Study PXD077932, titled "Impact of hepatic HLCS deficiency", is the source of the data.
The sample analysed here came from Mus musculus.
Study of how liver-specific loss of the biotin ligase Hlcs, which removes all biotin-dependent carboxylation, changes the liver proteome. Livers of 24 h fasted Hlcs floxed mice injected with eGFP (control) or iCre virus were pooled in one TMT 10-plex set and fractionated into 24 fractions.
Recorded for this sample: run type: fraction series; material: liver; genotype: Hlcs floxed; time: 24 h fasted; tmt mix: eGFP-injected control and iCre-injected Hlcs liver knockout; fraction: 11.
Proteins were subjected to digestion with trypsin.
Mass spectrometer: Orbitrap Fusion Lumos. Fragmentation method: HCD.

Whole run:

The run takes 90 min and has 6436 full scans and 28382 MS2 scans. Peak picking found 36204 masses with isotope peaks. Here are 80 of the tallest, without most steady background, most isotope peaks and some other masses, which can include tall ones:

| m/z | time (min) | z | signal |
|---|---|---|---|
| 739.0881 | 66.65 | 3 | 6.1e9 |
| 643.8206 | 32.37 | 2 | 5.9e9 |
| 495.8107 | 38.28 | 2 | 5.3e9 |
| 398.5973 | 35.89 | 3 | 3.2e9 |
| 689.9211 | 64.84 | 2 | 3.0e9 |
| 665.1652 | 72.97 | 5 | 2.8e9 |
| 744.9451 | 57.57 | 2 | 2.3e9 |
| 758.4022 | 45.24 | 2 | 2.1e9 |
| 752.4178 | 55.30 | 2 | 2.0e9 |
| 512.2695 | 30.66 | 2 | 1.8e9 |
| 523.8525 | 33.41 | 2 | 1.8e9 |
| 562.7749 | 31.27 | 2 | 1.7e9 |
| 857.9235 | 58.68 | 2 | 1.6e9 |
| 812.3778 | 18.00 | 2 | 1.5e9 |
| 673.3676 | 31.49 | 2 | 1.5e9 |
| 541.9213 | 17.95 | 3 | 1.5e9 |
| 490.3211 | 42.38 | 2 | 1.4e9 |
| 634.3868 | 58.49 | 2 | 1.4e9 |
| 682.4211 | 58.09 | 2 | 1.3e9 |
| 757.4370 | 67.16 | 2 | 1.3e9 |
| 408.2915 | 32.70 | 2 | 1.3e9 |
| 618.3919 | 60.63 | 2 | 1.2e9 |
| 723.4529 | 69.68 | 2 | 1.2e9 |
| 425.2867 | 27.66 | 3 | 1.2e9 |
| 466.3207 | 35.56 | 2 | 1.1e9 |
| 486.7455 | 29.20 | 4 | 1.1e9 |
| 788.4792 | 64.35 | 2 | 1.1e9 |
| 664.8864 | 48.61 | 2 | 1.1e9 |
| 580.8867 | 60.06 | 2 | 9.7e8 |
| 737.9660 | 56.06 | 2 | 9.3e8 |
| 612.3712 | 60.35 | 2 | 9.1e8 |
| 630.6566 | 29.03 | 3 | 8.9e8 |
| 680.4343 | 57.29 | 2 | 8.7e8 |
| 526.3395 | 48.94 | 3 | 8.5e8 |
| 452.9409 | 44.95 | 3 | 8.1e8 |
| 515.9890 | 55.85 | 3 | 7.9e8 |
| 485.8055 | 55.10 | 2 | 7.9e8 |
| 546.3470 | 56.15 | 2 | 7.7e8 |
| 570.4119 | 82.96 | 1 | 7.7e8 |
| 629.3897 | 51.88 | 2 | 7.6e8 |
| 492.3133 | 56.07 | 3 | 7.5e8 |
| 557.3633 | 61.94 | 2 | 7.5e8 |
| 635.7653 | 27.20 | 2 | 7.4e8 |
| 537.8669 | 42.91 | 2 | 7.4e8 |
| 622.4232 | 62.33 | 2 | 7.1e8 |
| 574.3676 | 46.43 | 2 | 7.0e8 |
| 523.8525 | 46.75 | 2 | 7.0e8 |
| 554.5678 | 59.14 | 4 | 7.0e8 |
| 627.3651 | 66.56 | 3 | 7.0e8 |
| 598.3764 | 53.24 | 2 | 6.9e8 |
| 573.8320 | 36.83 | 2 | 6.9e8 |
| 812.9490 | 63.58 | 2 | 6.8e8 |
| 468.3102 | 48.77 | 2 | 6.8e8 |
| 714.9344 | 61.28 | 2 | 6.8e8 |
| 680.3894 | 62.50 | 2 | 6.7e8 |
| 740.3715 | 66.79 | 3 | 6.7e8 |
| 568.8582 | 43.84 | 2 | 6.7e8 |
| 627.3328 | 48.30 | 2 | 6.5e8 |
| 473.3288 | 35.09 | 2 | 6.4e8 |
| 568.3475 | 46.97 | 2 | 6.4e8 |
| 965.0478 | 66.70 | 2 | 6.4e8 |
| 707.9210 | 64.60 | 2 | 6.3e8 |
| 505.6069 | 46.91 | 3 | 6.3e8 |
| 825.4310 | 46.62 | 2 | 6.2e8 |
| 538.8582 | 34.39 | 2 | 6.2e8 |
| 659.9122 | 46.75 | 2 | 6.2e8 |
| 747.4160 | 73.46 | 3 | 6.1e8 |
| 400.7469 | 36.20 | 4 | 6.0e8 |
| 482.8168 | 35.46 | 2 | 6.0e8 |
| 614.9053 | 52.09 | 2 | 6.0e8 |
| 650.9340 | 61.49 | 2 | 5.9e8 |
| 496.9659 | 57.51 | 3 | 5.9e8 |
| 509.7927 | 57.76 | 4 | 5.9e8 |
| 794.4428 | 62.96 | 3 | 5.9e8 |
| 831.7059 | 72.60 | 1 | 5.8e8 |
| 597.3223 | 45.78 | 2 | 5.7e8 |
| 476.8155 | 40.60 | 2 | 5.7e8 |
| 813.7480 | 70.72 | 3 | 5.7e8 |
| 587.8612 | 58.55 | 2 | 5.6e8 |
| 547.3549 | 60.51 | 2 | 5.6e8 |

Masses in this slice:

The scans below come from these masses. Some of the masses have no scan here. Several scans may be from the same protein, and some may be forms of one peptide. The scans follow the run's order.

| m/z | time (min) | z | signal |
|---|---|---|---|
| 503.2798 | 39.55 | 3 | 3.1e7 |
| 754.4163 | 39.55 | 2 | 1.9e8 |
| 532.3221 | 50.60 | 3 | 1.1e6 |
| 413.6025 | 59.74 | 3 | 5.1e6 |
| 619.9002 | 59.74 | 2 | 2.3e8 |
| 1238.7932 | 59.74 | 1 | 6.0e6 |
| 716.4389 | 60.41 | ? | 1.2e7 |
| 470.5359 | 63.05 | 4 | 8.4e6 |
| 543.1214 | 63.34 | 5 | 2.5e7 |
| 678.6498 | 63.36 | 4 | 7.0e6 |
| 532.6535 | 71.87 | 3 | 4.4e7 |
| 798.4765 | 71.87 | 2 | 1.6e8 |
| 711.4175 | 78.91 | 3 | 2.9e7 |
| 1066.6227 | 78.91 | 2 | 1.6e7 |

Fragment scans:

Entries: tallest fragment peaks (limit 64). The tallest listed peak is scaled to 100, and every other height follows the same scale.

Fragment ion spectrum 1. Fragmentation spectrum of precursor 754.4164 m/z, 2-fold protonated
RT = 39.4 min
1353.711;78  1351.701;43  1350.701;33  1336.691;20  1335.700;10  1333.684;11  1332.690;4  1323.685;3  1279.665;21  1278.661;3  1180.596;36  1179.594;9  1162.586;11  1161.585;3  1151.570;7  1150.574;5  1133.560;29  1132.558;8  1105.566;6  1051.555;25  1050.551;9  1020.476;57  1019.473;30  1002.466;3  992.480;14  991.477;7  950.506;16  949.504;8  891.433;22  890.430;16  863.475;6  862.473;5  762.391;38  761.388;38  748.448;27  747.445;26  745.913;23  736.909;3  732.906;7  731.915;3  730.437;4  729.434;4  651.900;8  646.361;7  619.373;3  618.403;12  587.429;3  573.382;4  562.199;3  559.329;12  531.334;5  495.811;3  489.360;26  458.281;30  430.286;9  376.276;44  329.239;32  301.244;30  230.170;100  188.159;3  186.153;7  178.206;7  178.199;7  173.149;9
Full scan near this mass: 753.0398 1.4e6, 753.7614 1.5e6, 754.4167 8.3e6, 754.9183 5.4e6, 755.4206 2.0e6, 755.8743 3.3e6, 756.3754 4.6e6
Proposed peptide: (+229.16)-VETSDEEIK(+229.16) - 99%
Interpreted peaks:
1353.711;78[?]  1351.701;43[?]  1350.701;33[?]  1336.691;20[?]  1335.700;10[?]  1333.684;11[?]  1332.690;4[?]  1323.685;3[?]  1279.665;21[?]  1278.661;3[?]  1180.596;36[?]  1179.594;9[y8]  1162.586;11[?]  1161.585;3[y8-H2O]  1151.570;7[?]  1150.574;5[?]  1133.560;29[?]  1132.558;8[b8]  1105.566;6[?]  1051.555;25[?]  1050.551;9[y7]  1020.476;57[?]  1019.473;30[b7]  1002.466;3[?]  992.480;14[?]  991.477;7[a7]  950.506;16[?]  949.504;8[y6]  891.433;22[?]  890.430;16[b6]  863.475;6[?]  862.473;5[y5]  762.391;38[?]  761.388;38[b5]  748.448;27[?]  747.445;26[y4]  745.913;23[?]  736.909;3[?]  732.906;7[?]  731.915;3[?]  730.437;4[?]  729.434;4[y4-H2O]  651.900;8[?]  646.361;7[b4]  619.373;3[?]  618.403;12[y3]  587.429;3[?]  573.382;4[?]  562.199;3[?]  559.329;12[b3]  531.334;5[a3]  495.811;3[?]  489.360;26[y2]  458.281;30[b2]  430.286;9[a2]  376.276;44[y1]  329.239;32[b1]  301.244;30[a1]  230.170;100[intact tag]  188.159;3[?]  186.153;7[?]  178.206;7[?]  178.199;7[?]  173.149;9[?]

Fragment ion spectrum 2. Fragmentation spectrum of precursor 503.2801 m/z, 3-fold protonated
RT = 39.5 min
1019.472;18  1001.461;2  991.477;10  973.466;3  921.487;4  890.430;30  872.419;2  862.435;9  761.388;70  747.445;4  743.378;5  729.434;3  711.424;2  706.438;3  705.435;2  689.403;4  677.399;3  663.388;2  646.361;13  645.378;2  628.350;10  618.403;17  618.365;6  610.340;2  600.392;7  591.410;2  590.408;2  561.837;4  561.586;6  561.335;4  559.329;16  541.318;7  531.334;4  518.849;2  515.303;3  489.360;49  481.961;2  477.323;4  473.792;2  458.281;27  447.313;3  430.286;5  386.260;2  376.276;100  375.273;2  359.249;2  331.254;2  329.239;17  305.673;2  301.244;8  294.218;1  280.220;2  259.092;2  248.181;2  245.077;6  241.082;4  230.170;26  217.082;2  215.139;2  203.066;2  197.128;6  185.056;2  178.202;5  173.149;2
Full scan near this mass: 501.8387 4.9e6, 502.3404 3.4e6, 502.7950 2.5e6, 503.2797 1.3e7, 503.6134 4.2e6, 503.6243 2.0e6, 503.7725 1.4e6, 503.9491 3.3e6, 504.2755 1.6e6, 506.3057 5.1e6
The same neutral mass as scan 1, in a different charge state and at about the same time. Recurring here: that scan's b4, b5, b6, b7, y1, y2, y3 and y4.
Proposed peptide: (+229.16)-VETSDEEIK(+229.16) - 99%
Interpreted peaks:
1019.472;18[b7]  1001.461;2[b7-H2O]  991.477;10[a7]  973.466;3[?]  921.487;4[?]  890.430;30[b6]  872.419;2[b6-H2O]  862.435;9[a6]  761.388;70[b5]  747.445;4[y4]  743.378;5[b5-H2O]  729.434;3[y4-H2O]  711.424;2[?]  706.438;3[?]  705.435;2[?]  689.403;4[?]  677.399;3[?]  663.388;2[?]  646.361;13[b4]  645.378;2[?]  628.350;10[b4-H2O]  618.403;17[y3]  618.365;6[a4]  610.340;2[?]  600.392;7[y3-H2O]  591.410;2[?]  590.408;2[?]  561.837;4[?]  561.586;6[?]  561.335;4[?]  559.329;16[b3]  541.318;7[b3-H2O]  531.334;4[a3]  518.849;2[?]  515.303;3[?]  489.360;49[y2]  481.961;2[?]  477.323;4[?]  473.792;2[?]  458.281;27[b2]  447.313;3[?]  430.286;5[a2]  386.260;2[?]  376.276;100[y1]  375.273;2[?]  359.249;2[y1-NH3]  331.254;2[?]  329.239;17[b1]  305.673;2[?]  301.244;8[a1]  294.218;1[?]  280.220;2[?]  259.092;2[int EE]  248.181;2[?]  245.077;6[int DE]  241.082;4[int EE-H2O]  230.170;26[intact tag]  217.082;2[int DE-CO]  215.139;2[?]  203.066;2[int SD]  197.128;6[?]  185.056;2[int SD-H2O]  178.202;5[?]  173.149;2[?]

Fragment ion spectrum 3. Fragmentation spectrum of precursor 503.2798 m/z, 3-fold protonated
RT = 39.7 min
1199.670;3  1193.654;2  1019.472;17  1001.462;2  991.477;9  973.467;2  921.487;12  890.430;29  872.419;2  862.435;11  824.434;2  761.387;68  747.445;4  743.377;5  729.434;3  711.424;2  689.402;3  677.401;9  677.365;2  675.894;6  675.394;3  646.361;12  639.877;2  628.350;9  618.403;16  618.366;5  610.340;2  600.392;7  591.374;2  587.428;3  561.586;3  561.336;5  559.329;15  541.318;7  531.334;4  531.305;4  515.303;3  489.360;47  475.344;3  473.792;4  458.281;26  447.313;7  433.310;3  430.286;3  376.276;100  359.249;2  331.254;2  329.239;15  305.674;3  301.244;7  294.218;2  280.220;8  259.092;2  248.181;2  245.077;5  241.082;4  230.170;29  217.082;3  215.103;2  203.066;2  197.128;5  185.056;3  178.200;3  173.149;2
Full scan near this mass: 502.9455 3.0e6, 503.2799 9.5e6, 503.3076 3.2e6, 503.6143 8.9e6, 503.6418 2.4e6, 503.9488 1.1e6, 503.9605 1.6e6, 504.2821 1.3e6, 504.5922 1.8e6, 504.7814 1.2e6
Same neutral mass as scan 1, at another charge and at about the same time. Shared peaks include scan 1's b4, b5, b6, b7, y1, y2, y3 and y4.
Proposed peptide: (+229.16)-VETSDEEIK(+229.16) - 99%
Interpreted peaks:
1199.670;3[?]  1193.654;2[?]  1019.472;17[b7]  1001.462;2[b7-H2O]  991.477;9[a7]  973.467;2[?]  921.487;12[?]  890.430;29[b6]  872.419;2[b6-H2O]  862.435;11[a6]  824.434;2[?]  761.387;68[b5]  747.445;4[y4]  743.377;5[b5-H2O]  729.434;3[y4-H2O]  711.424;2[?]  689.402;3[?]  677.401;9[?]  677.365;2[?]  675.894;6[?]  675.394;3[?]  646.361;12[b4]  639.877;2[?]  628.350;9[b4-H2O]  618.403;16[y3]  618.366;5[a4]  610.340;2[?]  600.392;7[y3-H2O]  591.374;2[?]  587.428;3[?]  561.586;3[?]  561.336;5[?]  559.329;15[b3]  541.318;7[b3-H2O]  531.334;4[a3]  531.305;4[?]  515.303;3[?]  489.360;47[y2]  475.344;3[?]  473.792;4[?]  458.281;26[b2]  447.313;7[?]  433.310;3[?]  430.286;3[a2]  376.276;100[y1]  359.249;2[y1-NH3]  331.254;2[?]  329.239;15[b1]  305.674;3[?]  301.244;7[a1]  294.218;2[?]  280.220;8[?]  259.092;2[int EE]  248.181;2[?]  245.077;5[int DE]  241.082;4[int EE-H2O]  230.170;29[intact tag]  217.082;3[int DE-CO]  215.103;2[?]  203.066;2[int SD]  197.128;5[?]  185.056;3[int SD-H2O]  178.200;3[?]  173.149;2[?]

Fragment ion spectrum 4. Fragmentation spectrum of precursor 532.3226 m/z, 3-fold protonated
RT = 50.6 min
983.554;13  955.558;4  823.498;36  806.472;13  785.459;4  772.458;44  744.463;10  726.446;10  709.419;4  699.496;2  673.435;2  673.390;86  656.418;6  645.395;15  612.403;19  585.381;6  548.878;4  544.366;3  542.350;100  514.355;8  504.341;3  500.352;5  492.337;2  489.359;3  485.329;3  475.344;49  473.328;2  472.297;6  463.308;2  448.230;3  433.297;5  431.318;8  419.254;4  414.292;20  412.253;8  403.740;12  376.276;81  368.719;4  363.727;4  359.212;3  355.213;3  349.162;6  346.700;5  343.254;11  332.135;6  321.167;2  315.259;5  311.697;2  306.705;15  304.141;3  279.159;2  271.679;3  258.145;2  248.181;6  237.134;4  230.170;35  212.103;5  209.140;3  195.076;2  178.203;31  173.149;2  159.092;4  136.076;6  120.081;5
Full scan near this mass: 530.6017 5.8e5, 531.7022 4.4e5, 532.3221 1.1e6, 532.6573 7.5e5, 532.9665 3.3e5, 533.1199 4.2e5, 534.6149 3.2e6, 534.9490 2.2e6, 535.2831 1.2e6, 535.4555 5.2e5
Proposed peptide: (+229.16)-IAQMVPNHVK(+229.16) - 99%
Interpreted peaks:
983.554;13[b7]  955.558;4[a7]  823.498;36[y5]  806.472;13[y5-NH3]  785.459;4[?]  772.458;44[b5]  744.463;10[a5]  726.446;10[y4]  709.419;4[y4-NH3]  699.496;2[?]  673.435;2[?]  673.390;86[b4]  656.418;6[?]  645.395;15[a4]  612.403;19[y3]  585.381;6[?]  548.878;4[?]  544.366;3[?]  542.350;100[b3]  514.355;8[a3]  504.341;3[?]  500.352;5[?]  492.337;2[?]  489.359;3[?]  485.329;3[?]  475.344;49[y2]  473.328;2[?]  472.297;6[?]  463.308;2[?]  448.230;3[int VPNH]  433.297;5[?]  431.318;8[?]  419.254;4[?]  414.292;20[b2]  412.253;8[y5 2+]  403.740;12[y5-NH3 2+]  376.276;81[y1]  368.719;4[?]  363.727;4[y4 2+]  359.212;3[?]  355.213;3[y4-NH3 2+]  349.162;6[int PNH]  346.700;5[?]  343.254;11[b1]  332.135;6[?]  321.167;2[?]  315.259;5[a1]  311.697;2[?]  306.705;15[y3 2+]  304.141;3[?]  279.159;2[?]  271.679;3[?]  258.145;2[?]  248.181;6[?]  237.134;4[int HV]  230.170;35[intact tag]  212.103;5[int PN]  209.140;3[int HV-CO]  195.076;2[?]  178.203;31[?]  173.149;2[?]  159.092;4[?]  136.076;6[?]  120.081;5[?]

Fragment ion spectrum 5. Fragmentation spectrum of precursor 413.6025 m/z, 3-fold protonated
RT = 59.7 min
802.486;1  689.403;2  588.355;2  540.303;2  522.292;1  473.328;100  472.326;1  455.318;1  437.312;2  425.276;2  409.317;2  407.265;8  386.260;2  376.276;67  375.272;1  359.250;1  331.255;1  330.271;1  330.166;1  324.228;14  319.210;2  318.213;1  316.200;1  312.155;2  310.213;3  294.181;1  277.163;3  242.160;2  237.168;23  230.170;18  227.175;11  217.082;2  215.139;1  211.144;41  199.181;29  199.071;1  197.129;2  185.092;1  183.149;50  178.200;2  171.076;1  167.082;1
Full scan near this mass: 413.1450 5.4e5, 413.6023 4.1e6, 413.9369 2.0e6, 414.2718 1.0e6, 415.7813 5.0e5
Proposed peptide: IIPLLTDPK(+229.16) - 99%
Interpreted peaks:
802.486;1[y5]  689.403;2[y4]  588.355;2[y3]  540.303;2[int PLLTD]  522.292;1[?]  473.328;100[y2]  472.326;1[?]  455.318;1[y2-H2O]  437.312;2[b4]  425.276;2[int PLLT]  409.317;2[a4]  407.265;8[?]  386.260;2[?]  376.276;67[y1]  375.272;1[?]  359.250;1[y1-NH3]  331.255;1[?]  330.271;1[?]  330.166;1[int LTD]  324.228;14[b3]  319.210;2[?]  318.213;1[?]  316.200;1[?]  312.155;2[int LTD-H2O]  310.213;3[?]  294.181;1[?]  277.163;3[?]  242.160;2[?]  237.168;23[y2 2+]  230.170;18[intact tag]  227.175;11[b2]  217.082;2[int TD]  215.139;1[int LT]  211.144;41[int IP]  199.181;29[a2]  199.071;1[int TD-H2O]  197.129;2[int LT-H2O]  185.092;1[?]  183.149;50[int IP-CO]  178.200;2[?]  171.076;1[?]  167.082;1[?]

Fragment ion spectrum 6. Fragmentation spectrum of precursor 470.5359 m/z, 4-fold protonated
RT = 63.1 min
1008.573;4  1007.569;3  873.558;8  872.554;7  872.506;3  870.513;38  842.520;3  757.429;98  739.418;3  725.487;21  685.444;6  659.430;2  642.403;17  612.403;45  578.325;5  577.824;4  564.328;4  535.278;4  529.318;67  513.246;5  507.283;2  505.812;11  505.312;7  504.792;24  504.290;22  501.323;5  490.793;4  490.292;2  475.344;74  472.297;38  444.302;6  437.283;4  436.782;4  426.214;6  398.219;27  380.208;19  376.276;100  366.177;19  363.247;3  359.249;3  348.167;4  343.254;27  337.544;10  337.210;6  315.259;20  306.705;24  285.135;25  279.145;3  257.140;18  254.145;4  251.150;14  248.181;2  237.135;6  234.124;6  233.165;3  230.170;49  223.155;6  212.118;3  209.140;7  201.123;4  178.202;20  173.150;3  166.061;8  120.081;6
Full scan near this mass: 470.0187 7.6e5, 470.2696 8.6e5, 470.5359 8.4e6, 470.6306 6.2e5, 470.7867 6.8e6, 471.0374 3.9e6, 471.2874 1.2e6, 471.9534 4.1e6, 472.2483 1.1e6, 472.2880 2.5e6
Proposed peptide: (+229.16)-IEGLDIHFIHVK(+229.16) - 99%
Interpreted peaks:
1008.573;4[?]  1007.569;3[b7]  873.558;8[?]  872.554;7[y5]  872.506;3[?]  870.513;38[b6]  842.520;3[a6]  757.429;98[b5]  739.418;3[b5-H2O]  725.487;21[y4]  685.444;6[?]  659.430;2[?]  642.403;17[b4]  612.403;45[y3]  578.325;5[b8 2+ iso1]  577.824;4[b8 2+]  564.328;4[?]  535.278;4[int HFIH]  529.318;67[b3]  513.246;5[int DIHF]  507.283;2[?]  505.812;11[?]  505.312;7[y6 2+]  504.792;24[b7 2+ iso1]  504.290;22[b7 2+]  501.323;5[a3]  490.793;4[?]  490.292;2[?]  475.344;74[y2]  472.297;38[b2]  444.302;6[a2]  437.283;4[y5 2+ iso1]  436.782;4[y5 2+]  426.214;6[?]  398.219;27[int IHF]  380.208;19[?]  376.276;100[y1]  366.177;19[int DIH]  363.247;3[y4 2+]  359.249;3[y1-NH3]  348.167;4[?]  343.254;27[b1]  337.544;10[?]  337.210;6[y6 3+]  315.259;20[a1]  306.705;24[y3 2+]  285.135;25[int HF]  279.145;3[?]  257.140;18[int HF-CO]  254.145;4[?]  251.150;14[int IH]  248.181;2[?]  237.135;6[int HV]  234.124;6[?]  233.165;3[?]  230.170;49[intact tag]  223.155;6[int IH-CO]  212.118;3[?]  209.140;7[int HV-CO]  201.123;4[?]  178.202;20[?]  173.150;3[?]  166.061;8[?]  120.081;6[imm. F]

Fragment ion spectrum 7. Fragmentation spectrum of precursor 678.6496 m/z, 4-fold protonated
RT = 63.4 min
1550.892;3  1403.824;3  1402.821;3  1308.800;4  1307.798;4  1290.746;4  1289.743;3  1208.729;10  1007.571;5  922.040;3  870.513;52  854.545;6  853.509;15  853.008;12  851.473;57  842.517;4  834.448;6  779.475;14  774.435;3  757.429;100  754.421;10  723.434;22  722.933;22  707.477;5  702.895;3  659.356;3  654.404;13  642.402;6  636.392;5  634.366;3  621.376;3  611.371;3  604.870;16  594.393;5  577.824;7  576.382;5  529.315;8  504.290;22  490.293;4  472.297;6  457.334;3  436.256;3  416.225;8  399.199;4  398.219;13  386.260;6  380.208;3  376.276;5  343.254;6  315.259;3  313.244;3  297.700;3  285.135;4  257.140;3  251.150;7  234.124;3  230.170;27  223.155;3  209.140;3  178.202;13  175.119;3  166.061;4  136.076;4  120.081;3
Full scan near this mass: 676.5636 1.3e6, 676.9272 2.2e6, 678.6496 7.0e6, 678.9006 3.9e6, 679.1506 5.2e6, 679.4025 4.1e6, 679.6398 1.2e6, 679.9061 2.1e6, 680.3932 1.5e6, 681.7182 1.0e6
Compared with scan 6, the neutral mass is about 832.45 Da heavier. Recurring here: that scan's b2, b3, b4, b5, b6, b7, b7 2+ and b8 2+. Moved by the same mass, divided by the ion's charge: scan 6's y1 to 1208.729 (y9 here), y2 to 1307.798 (y10 here), y3 2+ to 722.933 (y11 2+ here), y4 2+ to 779.475 (y12 2+ here), y5 2+ to 853.008 (y13 2+ here).
Proposed peptide: (+229.16)-IEGLDIHFIHVK(+229.16)PPQLPSGR - 99%
Interpreted peaks:
1550.892;3[?]  1403.824;3[?]  1402.821;3[?]  1308.800;4[y10 iso1]  1307.798;4[y10]  1290.746;4[?]  1289.743;3[?]  1208.729;10[y9]  1007.571;5[b7]  922.040;3[?]  870.513;52[b6]  854.545;6[?]  853.509;15[y13 2+ iso1]  853.008;12[y13 2+]  851.473;57[y8]  842.517;4[a6]  834.448;6[y8-NH3]  779.475;14[y12 2+]  774.435;3[?]  757.429;100[b5]  754.421;10[y7]  723.434;22[y11 2+ iso1]  722.933;22[y11 2+]  707.477;5[int IHVK(+229.16)]  702.895;3[b10 2+]  659.356;3[?]  654.404;13[y10 2+]  642.402;6[b4]  636.392;5[?]  634.366;3[b9 2+]  621.376;3[?]  611.371;3[?]  604.870;16[y9 2+]  594.393;5[int HVK(+229.16)]  577.824;7[b8 2+]  576.382;5[?]  529.315;8[b3]  504.290;22[b7 2+]  490.293;4[?]  472.297;6[b2]  457.334;3[int VK(+229.16)]  436.256;3[int PPQL]  416.225;8[y4]  399.199;4[y4-NH3]  398.219;13[y4-H2O]  386.260;6[?]  380.208;3[?]  376.276;5[?]  343.254;6[b1]  315.259;3[a1]  313.244;3[?]  297.700;3[?]  285.135;4[int HF]  257.140;3[int HF-CO]  251.150;7[int IH]  234.124;3[?]  230.170;27[intact tag]  223.155;3[int IH-CO]  209.140;3[?]  178.202;13[?]  175.119;3[y1]  166.061;4[?]  136.076;4[?]  120.081;3[imm. F]

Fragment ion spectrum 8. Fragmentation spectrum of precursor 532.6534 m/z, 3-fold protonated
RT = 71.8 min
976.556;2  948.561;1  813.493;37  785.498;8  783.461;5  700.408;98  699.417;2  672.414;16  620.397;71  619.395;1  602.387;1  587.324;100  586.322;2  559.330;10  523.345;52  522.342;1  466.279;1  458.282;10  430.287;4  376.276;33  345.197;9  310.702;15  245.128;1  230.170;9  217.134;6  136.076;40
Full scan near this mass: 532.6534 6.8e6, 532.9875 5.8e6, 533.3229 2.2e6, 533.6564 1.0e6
Proposed peptide: (+229.16)-DLELLYPFK(+229.16) - 99%
Interpreted peaks:
976.556;2[b6]  948.561;1[a6]  813.493;37[b5]  785.498;8[a5]  783.461;5[y4]  700.408;98[b4]  699.417;2[?]  672.414;16[a4]  620.397;71[y3]  619.395;1[?]  602.387;1[y3-H2O]  587.324;100[b3]  586.322;2[?]  559.330;10[a3]  523.345;52[y2]  522.342;1[?]  466.279;1[?]  458.282;10[b2]  430.287;4[a2]  376.276;33[y1]  345.197;9[b1]  310.702;15[y3 2+]  245.128;1[int PF]  230.170;9[intact tag]  217.134;6[int PF-CO]  136.076;40[imm. Y]

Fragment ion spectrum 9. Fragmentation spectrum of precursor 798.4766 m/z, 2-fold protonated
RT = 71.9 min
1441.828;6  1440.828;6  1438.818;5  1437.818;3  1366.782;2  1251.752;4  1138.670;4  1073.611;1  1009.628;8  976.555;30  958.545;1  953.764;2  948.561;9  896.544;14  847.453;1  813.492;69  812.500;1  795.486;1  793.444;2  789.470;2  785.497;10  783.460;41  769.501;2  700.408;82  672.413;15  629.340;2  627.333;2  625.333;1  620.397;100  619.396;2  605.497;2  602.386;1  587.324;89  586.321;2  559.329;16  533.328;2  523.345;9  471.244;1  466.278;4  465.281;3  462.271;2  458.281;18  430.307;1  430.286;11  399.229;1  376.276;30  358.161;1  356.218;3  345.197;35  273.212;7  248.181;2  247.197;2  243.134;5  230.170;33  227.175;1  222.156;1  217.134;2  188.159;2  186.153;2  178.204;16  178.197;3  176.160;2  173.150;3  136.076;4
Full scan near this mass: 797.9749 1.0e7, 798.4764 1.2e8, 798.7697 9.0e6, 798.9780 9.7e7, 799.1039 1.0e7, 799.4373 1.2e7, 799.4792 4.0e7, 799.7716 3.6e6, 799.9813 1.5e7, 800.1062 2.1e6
Same neutral mass as scan 8, at another charge and at about the same time. Shared peaks include that scan's b3, b4, b5, b6, y1, y2, y3 and y4.
Proposed peptide: (+229.16)-DLELLYPFK(+229.16) - 99%
Interpreted peaks:
1441.828;6[?]  1440.828;6[?]  1438.818;5[?]  1437.818;3[?]  1366.782;2[?]  1251.752;4[y8]  1138.670;4[y7]  1073.611;1[b7]  1009.628;8[y6]  976.555;30[b6]  958.545;1[b6-H2O]  953.764;2[?]  948.561;9[a6]  896.544;14[y5]  847.453;1[?]  813.492;69[b5]  812.500;1[?]  795.486;1[b5-H2O]  793.444;2[?]  789.470;2[p-H2O 2+]  785.497;10[a5]  783.460;41[y4]  769.501;2[?]  700.408;82[b4]  672.413;15[a4]  629.340;2[?]  627.333;2[?]  625.333;1[?]  620.397;100[y3]  619.396;2[?]  605.497;2[?]  602.386;1[y3-H2O]  587.324;89[b3]  586.321;2[?]  559.329;16[a3]  533.328;2[?]  523.345;9[y2]  471.244;1[?]  466.278;4[?]  465.281;3[?]  462.271;2[?]  458.281;18[b2]  430.307;1[?]  430.286;11[a2]  399.229;1[?]  376.276;30[y1]  358.161;1[?]  356.218;3[int LEL]  345.197;35[b1]  273.212;7[?]  248.181;2[?]  247.197;2[?]  243.134;5[int LE]  230.170;33[intact tag]  227.175;1[int LL]  222.156;1[?]  217.134;2[?]  188.159;2[?]  186.153;2[?]  178.204;16[?]  178.197;3[?]  176.160;2[?]  173.150;3[?]  136.076;4[imm. Y]

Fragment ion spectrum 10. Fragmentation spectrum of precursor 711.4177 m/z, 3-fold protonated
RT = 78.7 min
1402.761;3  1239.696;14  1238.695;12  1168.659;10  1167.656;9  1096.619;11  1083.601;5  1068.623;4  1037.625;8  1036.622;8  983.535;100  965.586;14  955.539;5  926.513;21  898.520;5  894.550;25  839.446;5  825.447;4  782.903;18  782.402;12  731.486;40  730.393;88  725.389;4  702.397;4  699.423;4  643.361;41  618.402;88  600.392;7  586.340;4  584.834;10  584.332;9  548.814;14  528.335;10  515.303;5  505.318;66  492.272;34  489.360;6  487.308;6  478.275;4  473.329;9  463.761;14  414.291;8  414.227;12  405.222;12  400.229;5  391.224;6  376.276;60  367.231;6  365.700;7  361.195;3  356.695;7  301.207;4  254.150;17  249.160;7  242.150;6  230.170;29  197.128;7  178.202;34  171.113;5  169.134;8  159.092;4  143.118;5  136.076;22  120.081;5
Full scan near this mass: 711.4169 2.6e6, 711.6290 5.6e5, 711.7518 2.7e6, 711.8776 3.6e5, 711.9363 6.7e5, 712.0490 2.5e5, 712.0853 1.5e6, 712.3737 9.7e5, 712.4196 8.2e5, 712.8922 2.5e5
Proposed peptide: (+229.16)-ALNDSPVGLAAYILEK(+229.16) - 99%
Interpreted peaks:
1402.761;3[?]  1239.696;14[b11 iso1]  1238.695;12[b11]  1168.659;10[b10 iso1]  1167.656;9[b10]  1096.619;11[b9]  1083.601;5[?]  1068.623;4[a9]  1037.625;8[y7 iso1]  1036.622;8[y7]  983.535;100[b8]  965.586;14[y6]  955.539;5[a8]  926.513;21[b7]  898.520;5[a7]  894.550;25[y5]  839.446;5[?]  825.447;4[?]  782.903;18[?]  782.402;12[?]  731.486;40[y4]  730.393;88[b5]  725.389;4[?]  702.397;4[a5]  699.423;4[?]  643.361;41[b4]  618.402;88[y3]  600.392;7[y3-H2O]  586.340;4[?]  584.834;10[?]  584.332;9[?]  548.814;14[?]  528.335;10[b3]  515.303;5[?]  505.318;66[y2]  492.272;34[?]  489.360;6[?]  487.308;6[y2-H2O]  478.275;4[?]  473.329;9[?]  463.761;14[?]  414.291;8[b2]  414.227;12[?]  405.222;12[?]  400.229;5[?]  391.224;6[?]  376.276;60[y1]  367.231;6[int PVGL]  365.700;7[?]  361.195;3[?]  356.695;7[?]  301.207;4[b1]  254.150;17[int PVG]  249.160;7[?]  242.150;6[int GLA]  230.170;29[intact tag]  197.128;7[int PV]  178.202;34[?]  171.113;5[int GL]  169.134;8[int PV-CO]  159.092;4[?]  143.118;5[int GL-CO]  136.076;22[imm. Y]  120.081;5[?]

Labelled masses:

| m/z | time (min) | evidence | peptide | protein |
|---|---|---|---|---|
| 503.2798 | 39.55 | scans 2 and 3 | (+229.16)-VETSDEEIK(+229.16) | Ephx1 |
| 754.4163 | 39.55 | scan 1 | (+229.16)-VETSDEEIK(+229.16) | Ephx1 |
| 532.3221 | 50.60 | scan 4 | (+229.16)-IAQMVPNHVK(+229.16) | Ephx1 |
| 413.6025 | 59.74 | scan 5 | IIPLLTDPK(+229.16) | Ephx1 |
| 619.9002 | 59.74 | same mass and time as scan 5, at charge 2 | IIPLLTDPK(+229.16) | Ephx1 |
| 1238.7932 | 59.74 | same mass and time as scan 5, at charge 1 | IIPLLTDPK(+229.16) | Ephx1 |
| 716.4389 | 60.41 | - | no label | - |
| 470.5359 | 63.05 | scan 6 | (+229.16)-IEGLDIHFIHVK(+229.16) | Ephx1 |
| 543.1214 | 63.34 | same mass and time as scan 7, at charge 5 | (+229.16)-IEGLDIHFIHVK(+229.16)PPQLPSGR | Ephx1 |
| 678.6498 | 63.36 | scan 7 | (+229.16)-IEGLDIHFIHVK(+229.16)PPQLPSGR | Ephx1 |
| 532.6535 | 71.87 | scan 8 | (+229.16)-DLELLYPFK(+229.16) | Ephx1 |
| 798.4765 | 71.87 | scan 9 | (+229.16)-DLELLYPFK(+229.16) | Ephx1 |
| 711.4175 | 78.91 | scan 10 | (+229.16)-ALNDSPVGLAAYILEK(+229.16) | Ephx1 |
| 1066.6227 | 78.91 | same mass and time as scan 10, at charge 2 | (+229.16)-ALNDSPVGLAAYILEK(+229.16) | Ephx1 |

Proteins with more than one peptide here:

- Scans 1, 2, 3, 4, 5, 6, 7, 8, 9 and 10: 7 peptides of Epoxide hydrolase 1 (Ephx1, Q9D379). These scans cover residues 53-61, 120-139, 160-168, 235-244, 278-286 and 313-328 of its 455 residues.